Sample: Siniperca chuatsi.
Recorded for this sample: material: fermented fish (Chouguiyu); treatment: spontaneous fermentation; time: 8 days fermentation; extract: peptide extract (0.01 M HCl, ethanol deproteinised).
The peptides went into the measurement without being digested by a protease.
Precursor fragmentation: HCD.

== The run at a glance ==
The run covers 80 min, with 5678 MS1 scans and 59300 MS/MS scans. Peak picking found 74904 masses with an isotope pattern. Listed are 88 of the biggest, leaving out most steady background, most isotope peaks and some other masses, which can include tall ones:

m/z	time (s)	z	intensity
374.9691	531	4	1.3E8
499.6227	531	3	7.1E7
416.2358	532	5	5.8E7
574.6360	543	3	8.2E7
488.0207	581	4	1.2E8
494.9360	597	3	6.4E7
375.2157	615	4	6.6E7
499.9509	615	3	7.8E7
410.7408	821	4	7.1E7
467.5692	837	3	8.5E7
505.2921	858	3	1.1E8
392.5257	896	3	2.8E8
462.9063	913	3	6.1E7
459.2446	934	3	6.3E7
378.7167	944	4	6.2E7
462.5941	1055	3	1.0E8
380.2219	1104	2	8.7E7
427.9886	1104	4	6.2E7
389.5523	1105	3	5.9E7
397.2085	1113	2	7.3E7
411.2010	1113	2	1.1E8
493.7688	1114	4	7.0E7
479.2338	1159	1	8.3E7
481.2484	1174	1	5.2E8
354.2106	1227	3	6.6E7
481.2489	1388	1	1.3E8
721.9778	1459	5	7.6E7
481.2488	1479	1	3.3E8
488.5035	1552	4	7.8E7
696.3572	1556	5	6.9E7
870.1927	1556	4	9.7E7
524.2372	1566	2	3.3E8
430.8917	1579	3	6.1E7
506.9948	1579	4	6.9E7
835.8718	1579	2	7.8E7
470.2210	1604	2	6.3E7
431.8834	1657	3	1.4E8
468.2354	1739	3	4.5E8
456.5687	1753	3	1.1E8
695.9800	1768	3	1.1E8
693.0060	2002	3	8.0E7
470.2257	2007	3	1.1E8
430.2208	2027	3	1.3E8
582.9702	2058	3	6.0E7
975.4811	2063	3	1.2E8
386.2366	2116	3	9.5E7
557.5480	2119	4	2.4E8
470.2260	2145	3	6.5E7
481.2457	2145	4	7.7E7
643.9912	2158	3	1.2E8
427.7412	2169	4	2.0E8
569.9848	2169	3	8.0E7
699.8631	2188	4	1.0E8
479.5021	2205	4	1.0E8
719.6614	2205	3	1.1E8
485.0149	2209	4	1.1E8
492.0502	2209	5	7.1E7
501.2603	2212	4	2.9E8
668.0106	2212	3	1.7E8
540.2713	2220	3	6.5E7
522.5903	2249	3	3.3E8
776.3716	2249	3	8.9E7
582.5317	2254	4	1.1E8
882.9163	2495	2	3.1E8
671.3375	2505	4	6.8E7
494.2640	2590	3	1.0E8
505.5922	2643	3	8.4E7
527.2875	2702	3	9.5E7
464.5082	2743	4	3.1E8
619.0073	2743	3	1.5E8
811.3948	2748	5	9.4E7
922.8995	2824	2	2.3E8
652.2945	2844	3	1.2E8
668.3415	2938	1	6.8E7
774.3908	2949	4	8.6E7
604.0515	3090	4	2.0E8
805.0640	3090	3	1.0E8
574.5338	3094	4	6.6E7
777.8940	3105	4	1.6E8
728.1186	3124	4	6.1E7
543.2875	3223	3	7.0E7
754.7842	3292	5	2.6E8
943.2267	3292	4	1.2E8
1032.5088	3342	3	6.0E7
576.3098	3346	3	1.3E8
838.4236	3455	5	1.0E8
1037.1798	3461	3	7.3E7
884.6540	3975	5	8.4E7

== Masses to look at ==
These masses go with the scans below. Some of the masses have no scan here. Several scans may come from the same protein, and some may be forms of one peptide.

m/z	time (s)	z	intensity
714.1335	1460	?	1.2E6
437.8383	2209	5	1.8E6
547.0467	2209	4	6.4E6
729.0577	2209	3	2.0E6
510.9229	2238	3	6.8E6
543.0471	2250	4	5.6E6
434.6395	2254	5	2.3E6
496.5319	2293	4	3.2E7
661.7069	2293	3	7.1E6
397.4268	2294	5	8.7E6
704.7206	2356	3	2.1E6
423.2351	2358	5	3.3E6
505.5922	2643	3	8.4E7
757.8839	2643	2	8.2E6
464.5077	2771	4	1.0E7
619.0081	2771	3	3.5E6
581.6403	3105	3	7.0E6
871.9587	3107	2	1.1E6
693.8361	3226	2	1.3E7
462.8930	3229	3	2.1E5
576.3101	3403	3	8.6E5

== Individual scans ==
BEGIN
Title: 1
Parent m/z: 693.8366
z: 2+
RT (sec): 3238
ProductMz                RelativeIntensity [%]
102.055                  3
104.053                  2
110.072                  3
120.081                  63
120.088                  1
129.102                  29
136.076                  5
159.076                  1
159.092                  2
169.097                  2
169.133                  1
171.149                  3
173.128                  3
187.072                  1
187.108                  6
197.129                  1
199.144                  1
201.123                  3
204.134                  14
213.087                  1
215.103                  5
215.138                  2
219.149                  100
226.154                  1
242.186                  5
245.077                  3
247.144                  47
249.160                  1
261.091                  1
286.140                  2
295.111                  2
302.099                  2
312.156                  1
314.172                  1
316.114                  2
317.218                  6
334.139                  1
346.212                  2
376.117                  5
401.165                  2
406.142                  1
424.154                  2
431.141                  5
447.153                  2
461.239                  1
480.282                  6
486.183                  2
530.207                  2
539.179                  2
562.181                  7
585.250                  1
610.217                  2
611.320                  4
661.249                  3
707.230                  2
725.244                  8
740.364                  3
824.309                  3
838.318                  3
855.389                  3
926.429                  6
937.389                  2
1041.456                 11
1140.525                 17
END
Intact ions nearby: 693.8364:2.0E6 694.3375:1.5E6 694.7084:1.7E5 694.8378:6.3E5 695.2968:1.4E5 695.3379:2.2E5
Top candidate: FVVDADEMYLKG
Confidence: 99%
From: Fast skeletal muscle myosin heavy chain isoform 3 (G0YU50, Siniperca chuatsi)
Fragment ions: 102.055 imm E | 104.053 imm M | 120.081 imm F | 136.076 imm Y | 159.076 internal DA-28 | 171.149 internal VV-28 | 187.072 internal DA | 187.108 y2-17 | 199.144 internal VV | 204.134 y2 | 215.103 internal VD | 219.149 a2 | 242.186 internal LK | 245.077 internal DE | 247.144 b2 | 261.091 internal EM | 286.140 internal VDA | 295.111 internal MY | 302.099 internal DAD | 314.172 internal VVD | 316.114 internal ADE | 317.218 y3 | 346.212 b3 | 376.117 internal DEM | 401.165 internal VDAD | 406.142 internal EMY-18 | 424.154 internal EMY | 431.141 internal DADE | 447.153 internal ADEM | 461.239 b4 | 480.282 y4 | 539.179 internal DEMY | 611.320 y5 | 740.364 y6 | 855.389 y7 | 926.429 y8 | 1041.456 y9 | 1140.525 y10

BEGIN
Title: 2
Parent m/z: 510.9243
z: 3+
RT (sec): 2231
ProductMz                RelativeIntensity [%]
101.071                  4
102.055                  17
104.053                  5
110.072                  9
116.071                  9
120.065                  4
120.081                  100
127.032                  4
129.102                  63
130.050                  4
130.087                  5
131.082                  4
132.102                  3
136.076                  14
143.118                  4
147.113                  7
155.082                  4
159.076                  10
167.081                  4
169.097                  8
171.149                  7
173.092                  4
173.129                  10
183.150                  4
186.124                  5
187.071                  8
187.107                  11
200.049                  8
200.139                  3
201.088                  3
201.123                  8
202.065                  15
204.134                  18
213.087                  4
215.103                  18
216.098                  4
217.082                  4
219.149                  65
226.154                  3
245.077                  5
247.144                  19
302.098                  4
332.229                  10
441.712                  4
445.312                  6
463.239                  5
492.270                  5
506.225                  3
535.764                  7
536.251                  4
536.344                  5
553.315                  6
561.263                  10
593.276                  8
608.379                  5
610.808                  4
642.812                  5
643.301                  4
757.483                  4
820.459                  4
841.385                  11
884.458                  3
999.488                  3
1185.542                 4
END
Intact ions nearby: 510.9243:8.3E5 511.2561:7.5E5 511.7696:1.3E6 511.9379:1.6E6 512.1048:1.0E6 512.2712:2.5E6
Relative to scan 1, this peptide measures about 144.09 Da heavier. The peaks in common include scan 1's b2. Shifted by that mass: that scan's y6 to 884.458 (y7 here), y7 to 999.488 (y8 here), y9 to 1185.542 (y10 here).
Top candidate: FVVDADEM[Oxidation]YLKGK
Confidence: 99%
From: Fast skeletal muscle myosin heavy chain isoform 3 (G0YU50, Siniperca chuatsi)
Fragment ions: 102.055 imm E | 104.053 imm M | 120.081 imm F | 129.102 y1-18 | 130.087 y1-17 | 136.076 imm Y | 147.113 y1 | 159.076 internal DA-28 | 186.124 y2-18 | 187.071 internal DA | 187.107 y2-17 | 204.134 y2 | 215.103 internal VD | 217.082 internal DE-28 | 219.149 a2 | 245.077 internal DE | 247.144 b2 | 302.098 internal DAD | 332.229 y3 | 445.312 y4 | 535.764 y9(2+) | 593.276 y10(2+) | 608.379 y5 | 610.808 y11-64(2+) | 642.812 y11(2+) | 820.459 y7-64 | 884.458 y7 | 999.488 y8 | 1185.542 y10

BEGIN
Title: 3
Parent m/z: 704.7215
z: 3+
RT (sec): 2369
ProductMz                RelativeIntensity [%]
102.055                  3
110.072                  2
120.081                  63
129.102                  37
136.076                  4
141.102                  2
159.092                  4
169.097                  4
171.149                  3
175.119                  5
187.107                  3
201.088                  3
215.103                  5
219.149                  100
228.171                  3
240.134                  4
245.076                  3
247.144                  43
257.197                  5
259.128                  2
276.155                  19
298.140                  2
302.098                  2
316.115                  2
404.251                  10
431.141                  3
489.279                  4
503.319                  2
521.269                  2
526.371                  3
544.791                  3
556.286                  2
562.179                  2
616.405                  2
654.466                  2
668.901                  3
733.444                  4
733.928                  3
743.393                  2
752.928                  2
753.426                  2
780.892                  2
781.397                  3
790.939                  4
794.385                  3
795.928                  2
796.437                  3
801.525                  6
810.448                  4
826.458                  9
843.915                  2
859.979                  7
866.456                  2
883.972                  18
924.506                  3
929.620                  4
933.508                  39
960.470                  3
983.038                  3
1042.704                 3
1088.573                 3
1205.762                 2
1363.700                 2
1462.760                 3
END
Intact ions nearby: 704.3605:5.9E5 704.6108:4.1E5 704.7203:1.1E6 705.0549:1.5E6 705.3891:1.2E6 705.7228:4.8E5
Against scan 1, the neutral mass is about 725.48 Da heavier. The peaks in common include scan 1's b2. Shifted by that mass: scan 1's y2 to 929.620 (y8 here), y3 to 1042.704 (y9 here), y4 to 1205.762 (y10 here).
Top candidate: FVVDADEMYLKGKLVKKE
Confidence: 99%
From: Fast skeletal muscle myosin heavy chain isoform 3 (G0YU50, Siniperca chuatsi)
Fragment ions: 102.055 imm E | 120.081 imm F | 136.076 imm Y | 187.107 internal VD-28 | 215.103 internal VD | 219.149 a2 | 228.171 internal VK | 245.076 internal DE | 247.144 b2 | 257.197 internal KK | 259.128 y2-17 | 276.155 y2 | 302.098 internal DAD | 316.115 internal ADE | 404.251 y3 | 431.141 internal DADE | 503.319 y4 | 616.405 y5 | 668.901 y11(2+) | 790.939 y13(2+) | 801.525 y7 | 826.458 y14(2+) | 883.972 y15(2+) | 924.506 y16-18(2+) | 929.620 y8 | 933.508 y16(2+) | 1042.704 y9 | 1205.762 y10

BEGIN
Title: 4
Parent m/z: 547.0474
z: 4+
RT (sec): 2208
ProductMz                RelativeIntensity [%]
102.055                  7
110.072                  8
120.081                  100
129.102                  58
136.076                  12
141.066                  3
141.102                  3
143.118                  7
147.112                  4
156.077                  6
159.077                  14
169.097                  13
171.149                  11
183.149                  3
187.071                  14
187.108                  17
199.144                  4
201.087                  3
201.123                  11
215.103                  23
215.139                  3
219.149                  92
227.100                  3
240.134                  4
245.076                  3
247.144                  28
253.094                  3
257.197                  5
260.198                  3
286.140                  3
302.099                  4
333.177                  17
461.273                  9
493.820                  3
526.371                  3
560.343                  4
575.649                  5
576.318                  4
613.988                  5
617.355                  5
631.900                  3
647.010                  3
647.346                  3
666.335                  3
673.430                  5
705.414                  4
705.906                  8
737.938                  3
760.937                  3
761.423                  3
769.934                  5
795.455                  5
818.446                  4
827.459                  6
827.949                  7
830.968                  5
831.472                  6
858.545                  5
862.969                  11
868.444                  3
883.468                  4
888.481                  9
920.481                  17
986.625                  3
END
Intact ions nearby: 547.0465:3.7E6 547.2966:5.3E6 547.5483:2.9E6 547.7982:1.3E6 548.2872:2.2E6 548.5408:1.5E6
Against scan 2, the neutral mass is about 654.41 Da heavier. The peaks in common include that scan's b2. Moved by the same mass, divided by the ion's charge: scan 2's y2 to 858.545 (y8 here), y3 to 986.625 (y9 here), y9(2+) to 862.969 (y15(2+) here), y10(2+) to 920.481 (y16(2+) here).
Top candidate: FVVDADEM[Oxidation]YLKGKLVKKEG
Confidence: 99%
From: Fast skeletal muscle myosin heavy chain isoform 3 (G0YU50, Siniperca chuatsi)
Fragment ions: 102.055 imm E | 120.081 imm F | 136.076 imm Y | 171.149 internal VV-28 | 187.071 y2-18 | 187.108 internal VD-28 | 199.144 internal VV | 215.103 internal VD | 219.149 a2 | 245.076 internal DE | 247.144 b2 | 257.197 internal KK | 286.140 internal VDA | 302.099 internal DAD | 333.177 y3 | 461.273 y4 | 493.820 y9(2+) | 560.343 y5 | 575.649 y15(3+) | 613.988 y16(3+) | 631.900 y11(2+) | 647.010 y17(3+) | 647.346 y17(3+) isotope | 673.430 y6 | 705.414 y12(2+) | 737.938 y13-64(2+) | 760.937 y13-18(2+) | 761.423 y13-17(2+) | 769.934 y13(2+) | 795.455 y14-64(2+) | 818.446 y14-18(2+) | 827.459 y14(2+) | 830.968 y15-64(2+) | 831.472 y15-64(2+) isotope | 858.545 y8 | 862.969 y15(2+) | 888.481 y16-64(2+) | 920.481 y16(2+) | 986.625 y9

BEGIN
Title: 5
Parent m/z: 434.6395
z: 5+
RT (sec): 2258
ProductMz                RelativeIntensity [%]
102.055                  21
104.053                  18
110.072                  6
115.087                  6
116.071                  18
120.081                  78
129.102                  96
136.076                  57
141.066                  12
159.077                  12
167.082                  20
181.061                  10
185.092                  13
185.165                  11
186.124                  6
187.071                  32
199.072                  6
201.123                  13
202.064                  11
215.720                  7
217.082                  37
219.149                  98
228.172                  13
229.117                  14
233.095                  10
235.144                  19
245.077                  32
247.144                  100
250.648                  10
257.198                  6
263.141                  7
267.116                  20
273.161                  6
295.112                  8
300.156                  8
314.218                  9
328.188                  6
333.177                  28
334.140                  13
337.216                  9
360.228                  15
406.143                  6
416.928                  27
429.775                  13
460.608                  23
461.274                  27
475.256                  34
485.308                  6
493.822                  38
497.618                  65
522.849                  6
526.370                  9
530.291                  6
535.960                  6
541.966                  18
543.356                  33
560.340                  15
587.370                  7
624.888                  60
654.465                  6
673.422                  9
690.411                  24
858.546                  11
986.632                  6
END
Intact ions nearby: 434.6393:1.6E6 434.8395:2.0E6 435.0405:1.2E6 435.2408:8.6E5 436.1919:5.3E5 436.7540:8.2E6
Relative to scan 4, this peptide measures about 16.00 Da lighter. Shared peaks include scan 4's b2, y3, y4, y5, y6, y8, y9 and y9(2+).
Top candidate: FVVDADEMYLKGKLVKKEG
Confidence: 90%
From: Fast skeletal muscle myosin heavy chain isoform 3 (G0YU50, Siniperca chuatsi)
Fragment ions: 102.055 imm E | 104.053 imm M | 120.081 imm F | 136.076 imm Y | 187.071 y2-18 | 219.149 a2 | 247.144 b2 | 314.218 internal KGK | 333.177 y3 | 337.216 y6(2+) | 429.775 y8(2+) | 461.274 y4 | 485.308 y9-17(2+) | 493.822 y9(2+) | 560.340 y5 | 673.422 y6 | 858.546 y8 | 986.632 y9

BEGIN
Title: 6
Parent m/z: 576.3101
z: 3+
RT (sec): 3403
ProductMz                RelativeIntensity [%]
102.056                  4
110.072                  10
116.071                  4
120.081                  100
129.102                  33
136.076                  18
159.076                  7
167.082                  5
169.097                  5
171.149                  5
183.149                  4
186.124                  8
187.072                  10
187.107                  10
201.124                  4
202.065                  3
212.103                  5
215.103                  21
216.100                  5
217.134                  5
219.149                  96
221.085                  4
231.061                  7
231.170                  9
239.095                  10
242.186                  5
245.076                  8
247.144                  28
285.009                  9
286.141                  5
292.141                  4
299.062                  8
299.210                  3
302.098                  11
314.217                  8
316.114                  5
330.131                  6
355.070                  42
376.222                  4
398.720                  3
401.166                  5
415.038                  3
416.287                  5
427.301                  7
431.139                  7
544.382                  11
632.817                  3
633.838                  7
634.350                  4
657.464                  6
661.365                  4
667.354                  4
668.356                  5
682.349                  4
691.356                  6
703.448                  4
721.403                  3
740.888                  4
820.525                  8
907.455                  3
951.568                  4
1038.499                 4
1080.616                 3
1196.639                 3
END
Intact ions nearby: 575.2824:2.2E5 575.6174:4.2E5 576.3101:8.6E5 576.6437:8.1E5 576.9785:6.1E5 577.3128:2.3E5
Compared with scan 1, this peptide measures about 340.25 Da heavier. Shared peaks include that scan's b2. Moved by the same mass: scan 1's y2 to 544.382 (y5 here), y3 to 657.464 (y6 here), y4 to 820.525 (y7 here), y5 to 951.568 (y8 here), y6 to 1080.616 (y9 here).
Top candidate: FVVDADEMYLKGKLV
Confidence: 99%
From: Fast skeletal muscle myosin heavy chain isoform 3 (G0YU50, Siniperca chuatsi)
Fragment ions: 102.056 imm E | 120.081 imm F | 136.076 imm Y | 159.076 internal DA-28 | 186.124 internal KG | 187.072 internal DA | 187.107 internal VD-28 | 215.103 internal VD | 219.149 a2 | 231.170 y2 | 242.186 internal LK | 245.076 internal DE | 247.144 b2 | 286.141 internal VDA | 299.210 internal LKG | 302.098 internal DAD | 314.217 internal KGK | 316.114 internal ADE | 401.166 internal VDAD | 416.287 y4 | 427.301 internal LKGK | 431.139 internal DADE | 544.382 y5 | 633.838 y11(2+) | 657.464 y6 | 682.349 y12-18(2+) | 691.356 y12(2+) | 740.888 y13(2+) | 820.525 y7 | 951.568 y8 | 1080.616 y9

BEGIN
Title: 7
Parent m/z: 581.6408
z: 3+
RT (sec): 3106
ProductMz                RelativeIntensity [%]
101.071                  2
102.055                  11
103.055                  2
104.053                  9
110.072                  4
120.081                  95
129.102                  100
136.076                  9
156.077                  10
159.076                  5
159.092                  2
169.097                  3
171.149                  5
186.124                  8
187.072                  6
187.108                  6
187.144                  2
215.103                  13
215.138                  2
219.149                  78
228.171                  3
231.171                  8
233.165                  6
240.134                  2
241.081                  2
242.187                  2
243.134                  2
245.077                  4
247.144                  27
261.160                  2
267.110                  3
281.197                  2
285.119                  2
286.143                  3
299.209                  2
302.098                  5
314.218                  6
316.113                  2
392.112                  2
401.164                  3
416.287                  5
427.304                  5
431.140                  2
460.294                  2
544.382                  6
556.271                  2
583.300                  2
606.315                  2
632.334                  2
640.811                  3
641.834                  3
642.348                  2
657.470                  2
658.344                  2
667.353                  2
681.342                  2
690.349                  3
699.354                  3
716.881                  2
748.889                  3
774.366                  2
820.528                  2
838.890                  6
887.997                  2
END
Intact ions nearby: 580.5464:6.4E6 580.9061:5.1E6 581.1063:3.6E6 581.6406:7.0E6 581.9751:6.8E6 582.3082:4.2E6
Compared with scan 6, this peptide measures about 15.99 Da heavier. The peaks in common include scan 6's b2, y2, y4, y5, y6 and y7. Moved by the same mass, divided by the ion's charge: scan 6's y11(2+) to 641.834, y12(2+) to 699.354, y13(2+) to 748.889.
Top candidate: FVVDADEM[Oxidation]YLKGKLV
Confidence: 99%
From: Fast skeletal muscle myosin heavy chain isoform 3 (G0YU50, Siniperca chuatsi)
Fragment ions: 102.055 imm E | 104.053 imm M | 120.081 imm F | 136.076 imm Y | 159.076 internal DA-28 | 186.124 internal KG | 187.072 internal DA | 187.108 internal VD-28 | 215.103 internal VD | 219.149 a2 | 231.171 y2 | 242.187 internal LK | 245.077 internal DE | 247.144 b2 | 286.143 internal VDA | 299.209 internal LKG | 302.098 internal DAD | 314.218 internal KGK | 316.113 internal ADE | 392.112 internal DEM[Oxidation] | 401.164 internal VDAD | 416.287 y4 | 427.304 internal LKGK | 431.140 internal DADE | 544.382 y5 | 606.315 y10(2+) | 641.834 y11(2+) | 657.470 y6 | 667.353 y12-64(2+) | 690.349 y12-18(2+) | 699.354 y12(2+) | 748.889 y13(2+) | 820.528 y7

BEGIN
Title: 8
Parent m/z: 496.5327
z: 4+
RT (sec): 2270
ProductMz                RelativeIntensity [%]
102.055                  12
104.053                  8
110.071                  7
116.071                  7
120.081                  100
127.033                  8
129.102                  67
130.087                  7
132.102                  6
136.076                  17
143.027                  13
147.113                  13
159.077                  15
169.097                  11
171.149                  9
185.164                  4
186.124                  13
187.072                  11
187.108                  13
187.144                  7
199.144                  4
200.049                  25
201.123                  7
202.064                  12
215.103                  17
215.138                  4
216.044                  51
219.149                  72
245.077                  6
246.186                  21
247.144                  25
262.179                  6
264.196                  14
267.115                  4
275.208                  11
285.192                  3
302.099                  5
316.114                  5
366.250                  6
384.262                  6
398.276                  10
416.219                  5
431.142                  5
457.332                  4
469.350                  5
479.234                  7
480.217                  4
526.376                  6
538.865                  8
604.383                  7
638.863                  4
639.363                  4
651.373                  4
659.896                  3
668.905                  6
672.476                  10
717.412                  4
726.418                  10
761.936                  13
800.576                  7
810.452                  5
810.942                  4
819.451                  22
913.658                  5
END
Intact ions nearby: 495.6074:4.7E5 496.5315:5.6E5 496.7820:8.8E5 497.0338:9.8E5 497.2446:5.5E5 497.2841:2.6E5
Compared with scan 3, this peptide measures about 129.04 Da lighter. Recurring here: scan 3's b2. Moved by the same mass: scan 3's y2 to 147.113 (y1 here), y3 to 275.208 (y2 here), y7 to 672.476 (y6 here), y8 to 800.576 (y7 here), y9 to 913.658 (y8 here).
Top candidate: FVVDADEMYLKGKLVKK
Confidence: 99%
From: Fast skeletal muscle myosin heavy chain isoform 3 (G0YU50, Siniperca chuatsi)
Fragment ions: 102.055 imm E | 104.053 imm M | 120.081 imm F | 129.102 y1-18 | 130.087 y1-17 | 136.076 imm Y | 147.113 y1 | 159.077 internal DA-28 | 171.149 internal VV-28 | 186.124 internal KG | 187.072 internal DA | 187.108 internal VD-28 | 199.144 internal VV | 215.103 internal VD | 219.149 a2 | 245.077 internal DE | 247.144 b2 | 275.208 y2 | 302.099 internal DAD | 316.114 internal ADE | 398.276 internal GKLV | 431.142 internal DADE | 457.332 y8(2+) | 469.350 y4-18 | 538.865 y9(2+) | 604.383 y10(2+) | 659.896 y11-18(2+) | 668.905 y11(2+) | 672.476 y6 | 717.412 y12-18(2+) | 726.418 y12(2+) | 761.936 y13(2+) | 800.576 y7 | 810.452 y14-18(2+) | 810.942 y14-17(2+) | 819.451 y14(2+) | 913.658 y8

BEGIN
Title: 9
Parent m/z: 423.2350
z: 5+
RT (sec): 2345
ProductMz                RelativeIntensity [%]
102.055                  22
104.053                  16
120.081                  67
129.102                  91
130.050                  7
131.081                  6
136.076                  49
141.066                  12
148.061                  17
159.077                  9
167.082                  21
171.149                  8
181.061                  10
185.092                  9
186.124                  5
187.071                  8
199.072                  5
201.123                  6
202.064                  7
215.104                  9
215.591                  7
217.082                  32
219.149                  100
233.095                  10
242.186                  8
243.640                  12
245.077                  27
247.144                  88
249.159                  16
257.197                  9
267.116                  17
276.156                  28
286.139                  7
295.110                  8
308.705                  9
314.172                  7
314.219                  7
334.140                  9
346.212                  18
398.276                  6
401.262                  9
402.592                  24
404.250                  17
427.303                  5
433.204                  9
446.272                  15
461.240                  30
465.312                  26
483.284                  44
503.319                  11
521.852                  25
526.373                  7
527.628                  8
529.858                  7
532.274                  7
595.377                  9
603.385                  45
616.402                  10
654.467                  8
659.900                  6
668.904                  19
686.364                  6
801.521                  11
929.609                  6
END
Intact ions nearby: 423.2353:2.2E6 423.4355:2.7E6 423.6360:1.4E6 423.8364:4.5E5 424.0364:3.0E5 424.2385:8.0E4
The same neutral mass as scan 3, at another charge and at about the same time. The peaks in common include scan 3's b2, y2, y3, y4, y5, y7, y8 and y11(2+).
Top candidate: FVVDADEMYLKGKLVKKE
Confidence: 99%
From: Fast skeletal muscle myosin heavy chain isoform 3 (G0YU50, Siniperca chuatsi)
Fragment ions: 102.055 imm E | 104.053 imm M | 120.081 imm F | 130.050 y1-18 | 136.076 imm Y | 148.061 y1 | 159.077 internal DA-28 | 186.124 internal KG | 187.071 internal DA | 215.104 internal VD | 217.082 internal DE-28 | 219.149 a2 | 242.186 internal LK | 245.077 internal DE | 247.144 b2 | 257.197 internal KK | 267.116 internal MY-28 | 276.156 y2 | 286.139 internal VDA | 295.110 internal MY | 308.705 y5(2+) | 314.172 internal VVD | 314.219 internal KGK | 346.212 b3 | 398.276 internal GKLV | 401.262 y7(2+) | 402.592 y10(3+) | 404.250 y3 | 427.303 internal LKGK | 446.272 y11(3+) | 461.240 b4 | 465.312 y8(2+) | 503.319 y4 | 521.852 y9(2+) | 527.628 y13(3+) | 532.274 b5 | 603.385 y10(2+) | 616.402 y5 | 659.900 y11-18(2+) | 668.904 y11(2+) | 801.521 y7 | 929.609 y8

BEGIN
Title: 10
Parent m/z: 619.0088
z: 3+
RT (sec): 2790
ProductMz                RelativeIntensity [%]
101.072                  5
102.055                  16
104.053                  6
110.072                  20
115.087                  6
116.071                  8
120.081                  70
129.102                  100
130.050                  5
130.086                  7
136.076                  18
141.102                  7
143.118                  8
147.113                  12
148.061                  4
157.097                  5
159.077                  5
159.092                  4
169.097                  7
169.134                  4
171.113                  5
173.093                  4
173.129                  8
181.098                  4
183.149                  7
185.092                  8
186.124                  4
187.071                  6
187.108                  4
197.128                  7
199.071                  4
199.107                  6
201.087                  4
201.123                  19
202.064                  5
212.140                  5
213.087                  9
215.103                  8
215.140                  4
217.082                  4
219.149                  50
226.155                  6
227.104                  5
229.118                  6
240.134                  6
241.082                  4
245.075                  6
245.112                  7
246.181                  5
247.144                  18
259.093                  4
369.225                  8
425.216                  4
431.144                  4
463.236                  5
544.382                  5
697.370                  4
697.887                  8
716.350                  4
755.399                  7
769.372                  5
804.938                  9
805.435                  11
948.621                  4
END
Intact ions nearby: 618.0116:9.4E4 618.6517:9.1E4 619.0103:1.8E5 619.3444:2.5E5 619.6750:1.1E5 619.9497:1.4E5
Compared with scan 6, this peptide measures about 128.10 Da heavier. The peaks in common include scan 6's b2. Moved by the same mass, divided by the ion's charge: scan 6's y4 to 544.382 (y5 here), y7 to 948.621 (y8 here), y11(2+) to 697.887 (y12(2+) here), y12(2+) to 755.399 (y13(2+) here), y13(2+) to 804.938 (y14(2+) here).
Top candidate: FVVDADEMYLKGKLVK
Confidence: 90%
From: Fast skeletal muscle myosin heavy chain isoform 3 (G0YU50, Siniperca chuatsi)
Fragment ions: 102.055 imm E | 104.053 imm M | 120.081 imm F | 129.102 y1-18 | 130.086 y1-17 | 136.076 imm Y | 147.113 y1 | 219.149 a2 | 246.181 y2 | 247.144 b2 | 431.144 internal DADE | 544.382 y5 | 697.887 y12(2+) | 755.399 y13(2+) | 804.938 y14(2+) | 805.435 y14(2+) isotope | 948.621 y8

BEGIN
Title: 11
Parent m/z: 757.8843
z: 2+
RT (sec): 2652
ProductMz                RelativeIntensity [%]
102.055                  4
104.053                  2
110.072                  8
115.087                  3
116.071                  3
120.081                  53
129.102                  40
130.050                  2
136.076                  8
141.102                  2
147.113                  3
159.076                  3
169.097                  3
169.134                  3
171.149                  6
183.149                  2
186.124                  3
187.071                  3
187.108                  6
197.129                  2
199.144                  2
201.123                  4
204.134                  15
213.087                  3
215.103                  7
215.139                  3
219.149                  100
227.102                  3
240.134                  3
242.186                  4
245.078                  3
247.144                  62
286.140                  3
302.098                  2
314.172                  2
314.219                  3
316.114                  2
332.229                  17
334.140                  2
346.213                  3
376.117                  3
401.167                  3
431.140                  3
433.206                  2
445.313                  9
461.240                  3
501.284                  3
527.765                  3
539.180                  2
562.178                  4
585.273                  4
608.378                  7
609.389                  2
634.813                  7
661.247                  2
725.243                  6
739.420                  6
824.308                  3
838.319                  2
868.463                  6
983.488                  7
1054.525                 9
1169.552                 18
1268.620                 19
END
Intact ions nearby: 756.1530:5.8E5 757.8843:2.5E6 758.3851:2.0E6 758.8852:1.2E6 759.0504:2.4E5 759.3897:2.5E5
Compared with scan 2, the neutral mass is about 16.00 Da lighter. The peaks in common include that scan's b2, y1, y2, y3, y4 and y5. Moved by the same mass, divided by the ion's charge: scan 2's y7 to 868.463, y8 to 983.488, y9(2+) to 527.765, y10 to 1169.552, y11(2+) to 634.813.
Top candidate: FVVDADEMYLKGK
Confidence: 99%
From: Fast skeletal muscle myosin heavy chain isoform 3 (G0YU50, Siniperca chuatsi)
Fragment ions: 102.055 imm E | 104.053 imm M | 120.081 imm F | 129.102 y1-18 | 136.076 imm Y | 147.113 y1 | 159.076 internal DA-28 | 171.149 internal VV-28 | 186.124 y2-18 | 187.071 internal DA | 187.108 y2-17 | 199.144 internal VV | 204.134 y2 | 215.103 internal VD | 219.149 a2 | 242.186 internal LK | 245.078 internal DE | 247.144 b2 | 286.140 internal VDA | 302.098 internal DAD | 314.172 internal VVD | 314.219 y3-18 | 316.114 internal ADE | 332.229 y3 | 346.213 b3 | 376.117 internal DEM | 401.167 internal VDAD | 431.140 internal DADE | 445.313 y4 | 461.240 b4 | 527.765 y9(2+) | 539.180 internal DEMY | 608.378 y5 | 634.813 y11(2+) | 739.420 y6 | 868.463 y7 | 983.488 y8 | 1054.525 y9 | 1169.552 y10 | 1268.620 y11

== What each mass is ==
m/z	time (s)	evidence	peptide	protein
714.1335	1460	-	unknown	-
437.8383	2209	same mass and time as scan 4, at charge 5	FVVDADEM[Oxidation]YLKGKLVKKEG	Fast skeletal muscle myosin heavy chain isoform 3 (G0YU50)
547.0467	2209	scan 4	FVVDADEM[Oxidation]YLKGKLVKKEG	Fast skeletal muscle myosin heavy chain isoform 3 (G0YU50)
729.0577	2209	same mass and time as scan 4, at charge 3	FVVDADEM[Oxidation]YLKGKLVKKEG	Fast skeletal muscle myosin heavy chain isoform 3 (G0YU50)
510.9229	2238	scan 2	FVVDADEM[Oxidation]YLKGK	Fast skeletal muscle myosin heavy chain isoform 3 (G0YU50)
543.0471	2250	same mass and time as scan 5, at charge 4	FVVDADEMYLKGKLVKKEG	Fast skeletal muscle myosin heavy chain isoform 3 (G0YU50)
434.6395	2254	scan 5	FVVDADEMYLKGKLVKKEG	Fast skeletal muscle myosin heavy chain isoform 3 (G0YU50)
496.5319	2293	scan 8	FVVDADEMYLKGKLVKK	Fast skeletal muscle myosin heavy chain isoform 3 (G0YU50)
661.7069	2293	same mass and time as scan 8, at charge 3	FVVDADEMYLKGKLVKK	Fast skeletal muscle myosin heavy chain isoform 3 (G0YU50)
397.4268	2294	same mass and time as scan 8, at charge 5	FVVDADEMYLKGKLVKK	Fast skeletal muscle myosin heavy chain isoform 3 (G0YU50)
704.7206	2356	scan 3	FVVDADEMYLKGKLVKKE	Fast skeletal muscle myosin heavy chain isoform 3 (G0YU50)
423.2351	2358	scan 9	FVVDADEMYLKGKLVKKE	Fast skeletal muscle myosin heavy chain isoform 3 (G0YU50)
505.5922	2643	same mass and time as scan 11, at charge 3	FVVDADEMYLKGK	Fast skeletal muscle myosin heavy chain isoform 3 (G0YU50)
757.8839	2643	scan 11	FVVDADEMYLKGK	Fast skeletal muscle myosin heavy chain isoform 3 (G0YU50)
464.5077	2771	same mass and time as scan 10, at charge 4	FVVDADEMYLKGKLVK	Fast skeletal muscle myosin heavy chain isoform 3 (G0YU50)
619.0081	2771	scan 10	FVVDADEMYLKGKLVK	Fast skeletal muscle myosin heavy chain isoform 3 (G0YU50)
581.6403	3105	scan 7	FVVDADEM[Oxidation]YLKGKLV	Fast skeletal muscle myosin heavy chain isoform 3 (G0YU50)
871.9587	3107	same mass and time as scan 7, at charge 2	FVVDADEM[Oxidation]YLKGKLV	Fast skeletal muscle myosin heavy chain isoform 3 (G0YU50)
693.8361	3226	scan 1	FVVDADEMYLKG	Fast skeletal muscle myosin heavy chain isoform 3 (G0YU50)
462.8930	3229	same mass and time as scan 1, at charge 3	FVVDADEMYLKG	Fast skeletal muscle myosin heavy chain isoform 3 (G0YU50)
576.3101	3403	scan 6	FVVDADEMYLKGKLV	Fast skeletal muscle myosin heavy chain isoform 3 (G0YU50)

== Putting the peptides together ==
- Scans 1, 2, 3, 4, 5, 6, 7, 8, 9, 10 and 11: 7 peptides of Fast skeletal muscle myosin heavy chain isoform 3 (G0YU50, Siniperca chuatsi). These scans cover residues 39-57 of its 1937 residues.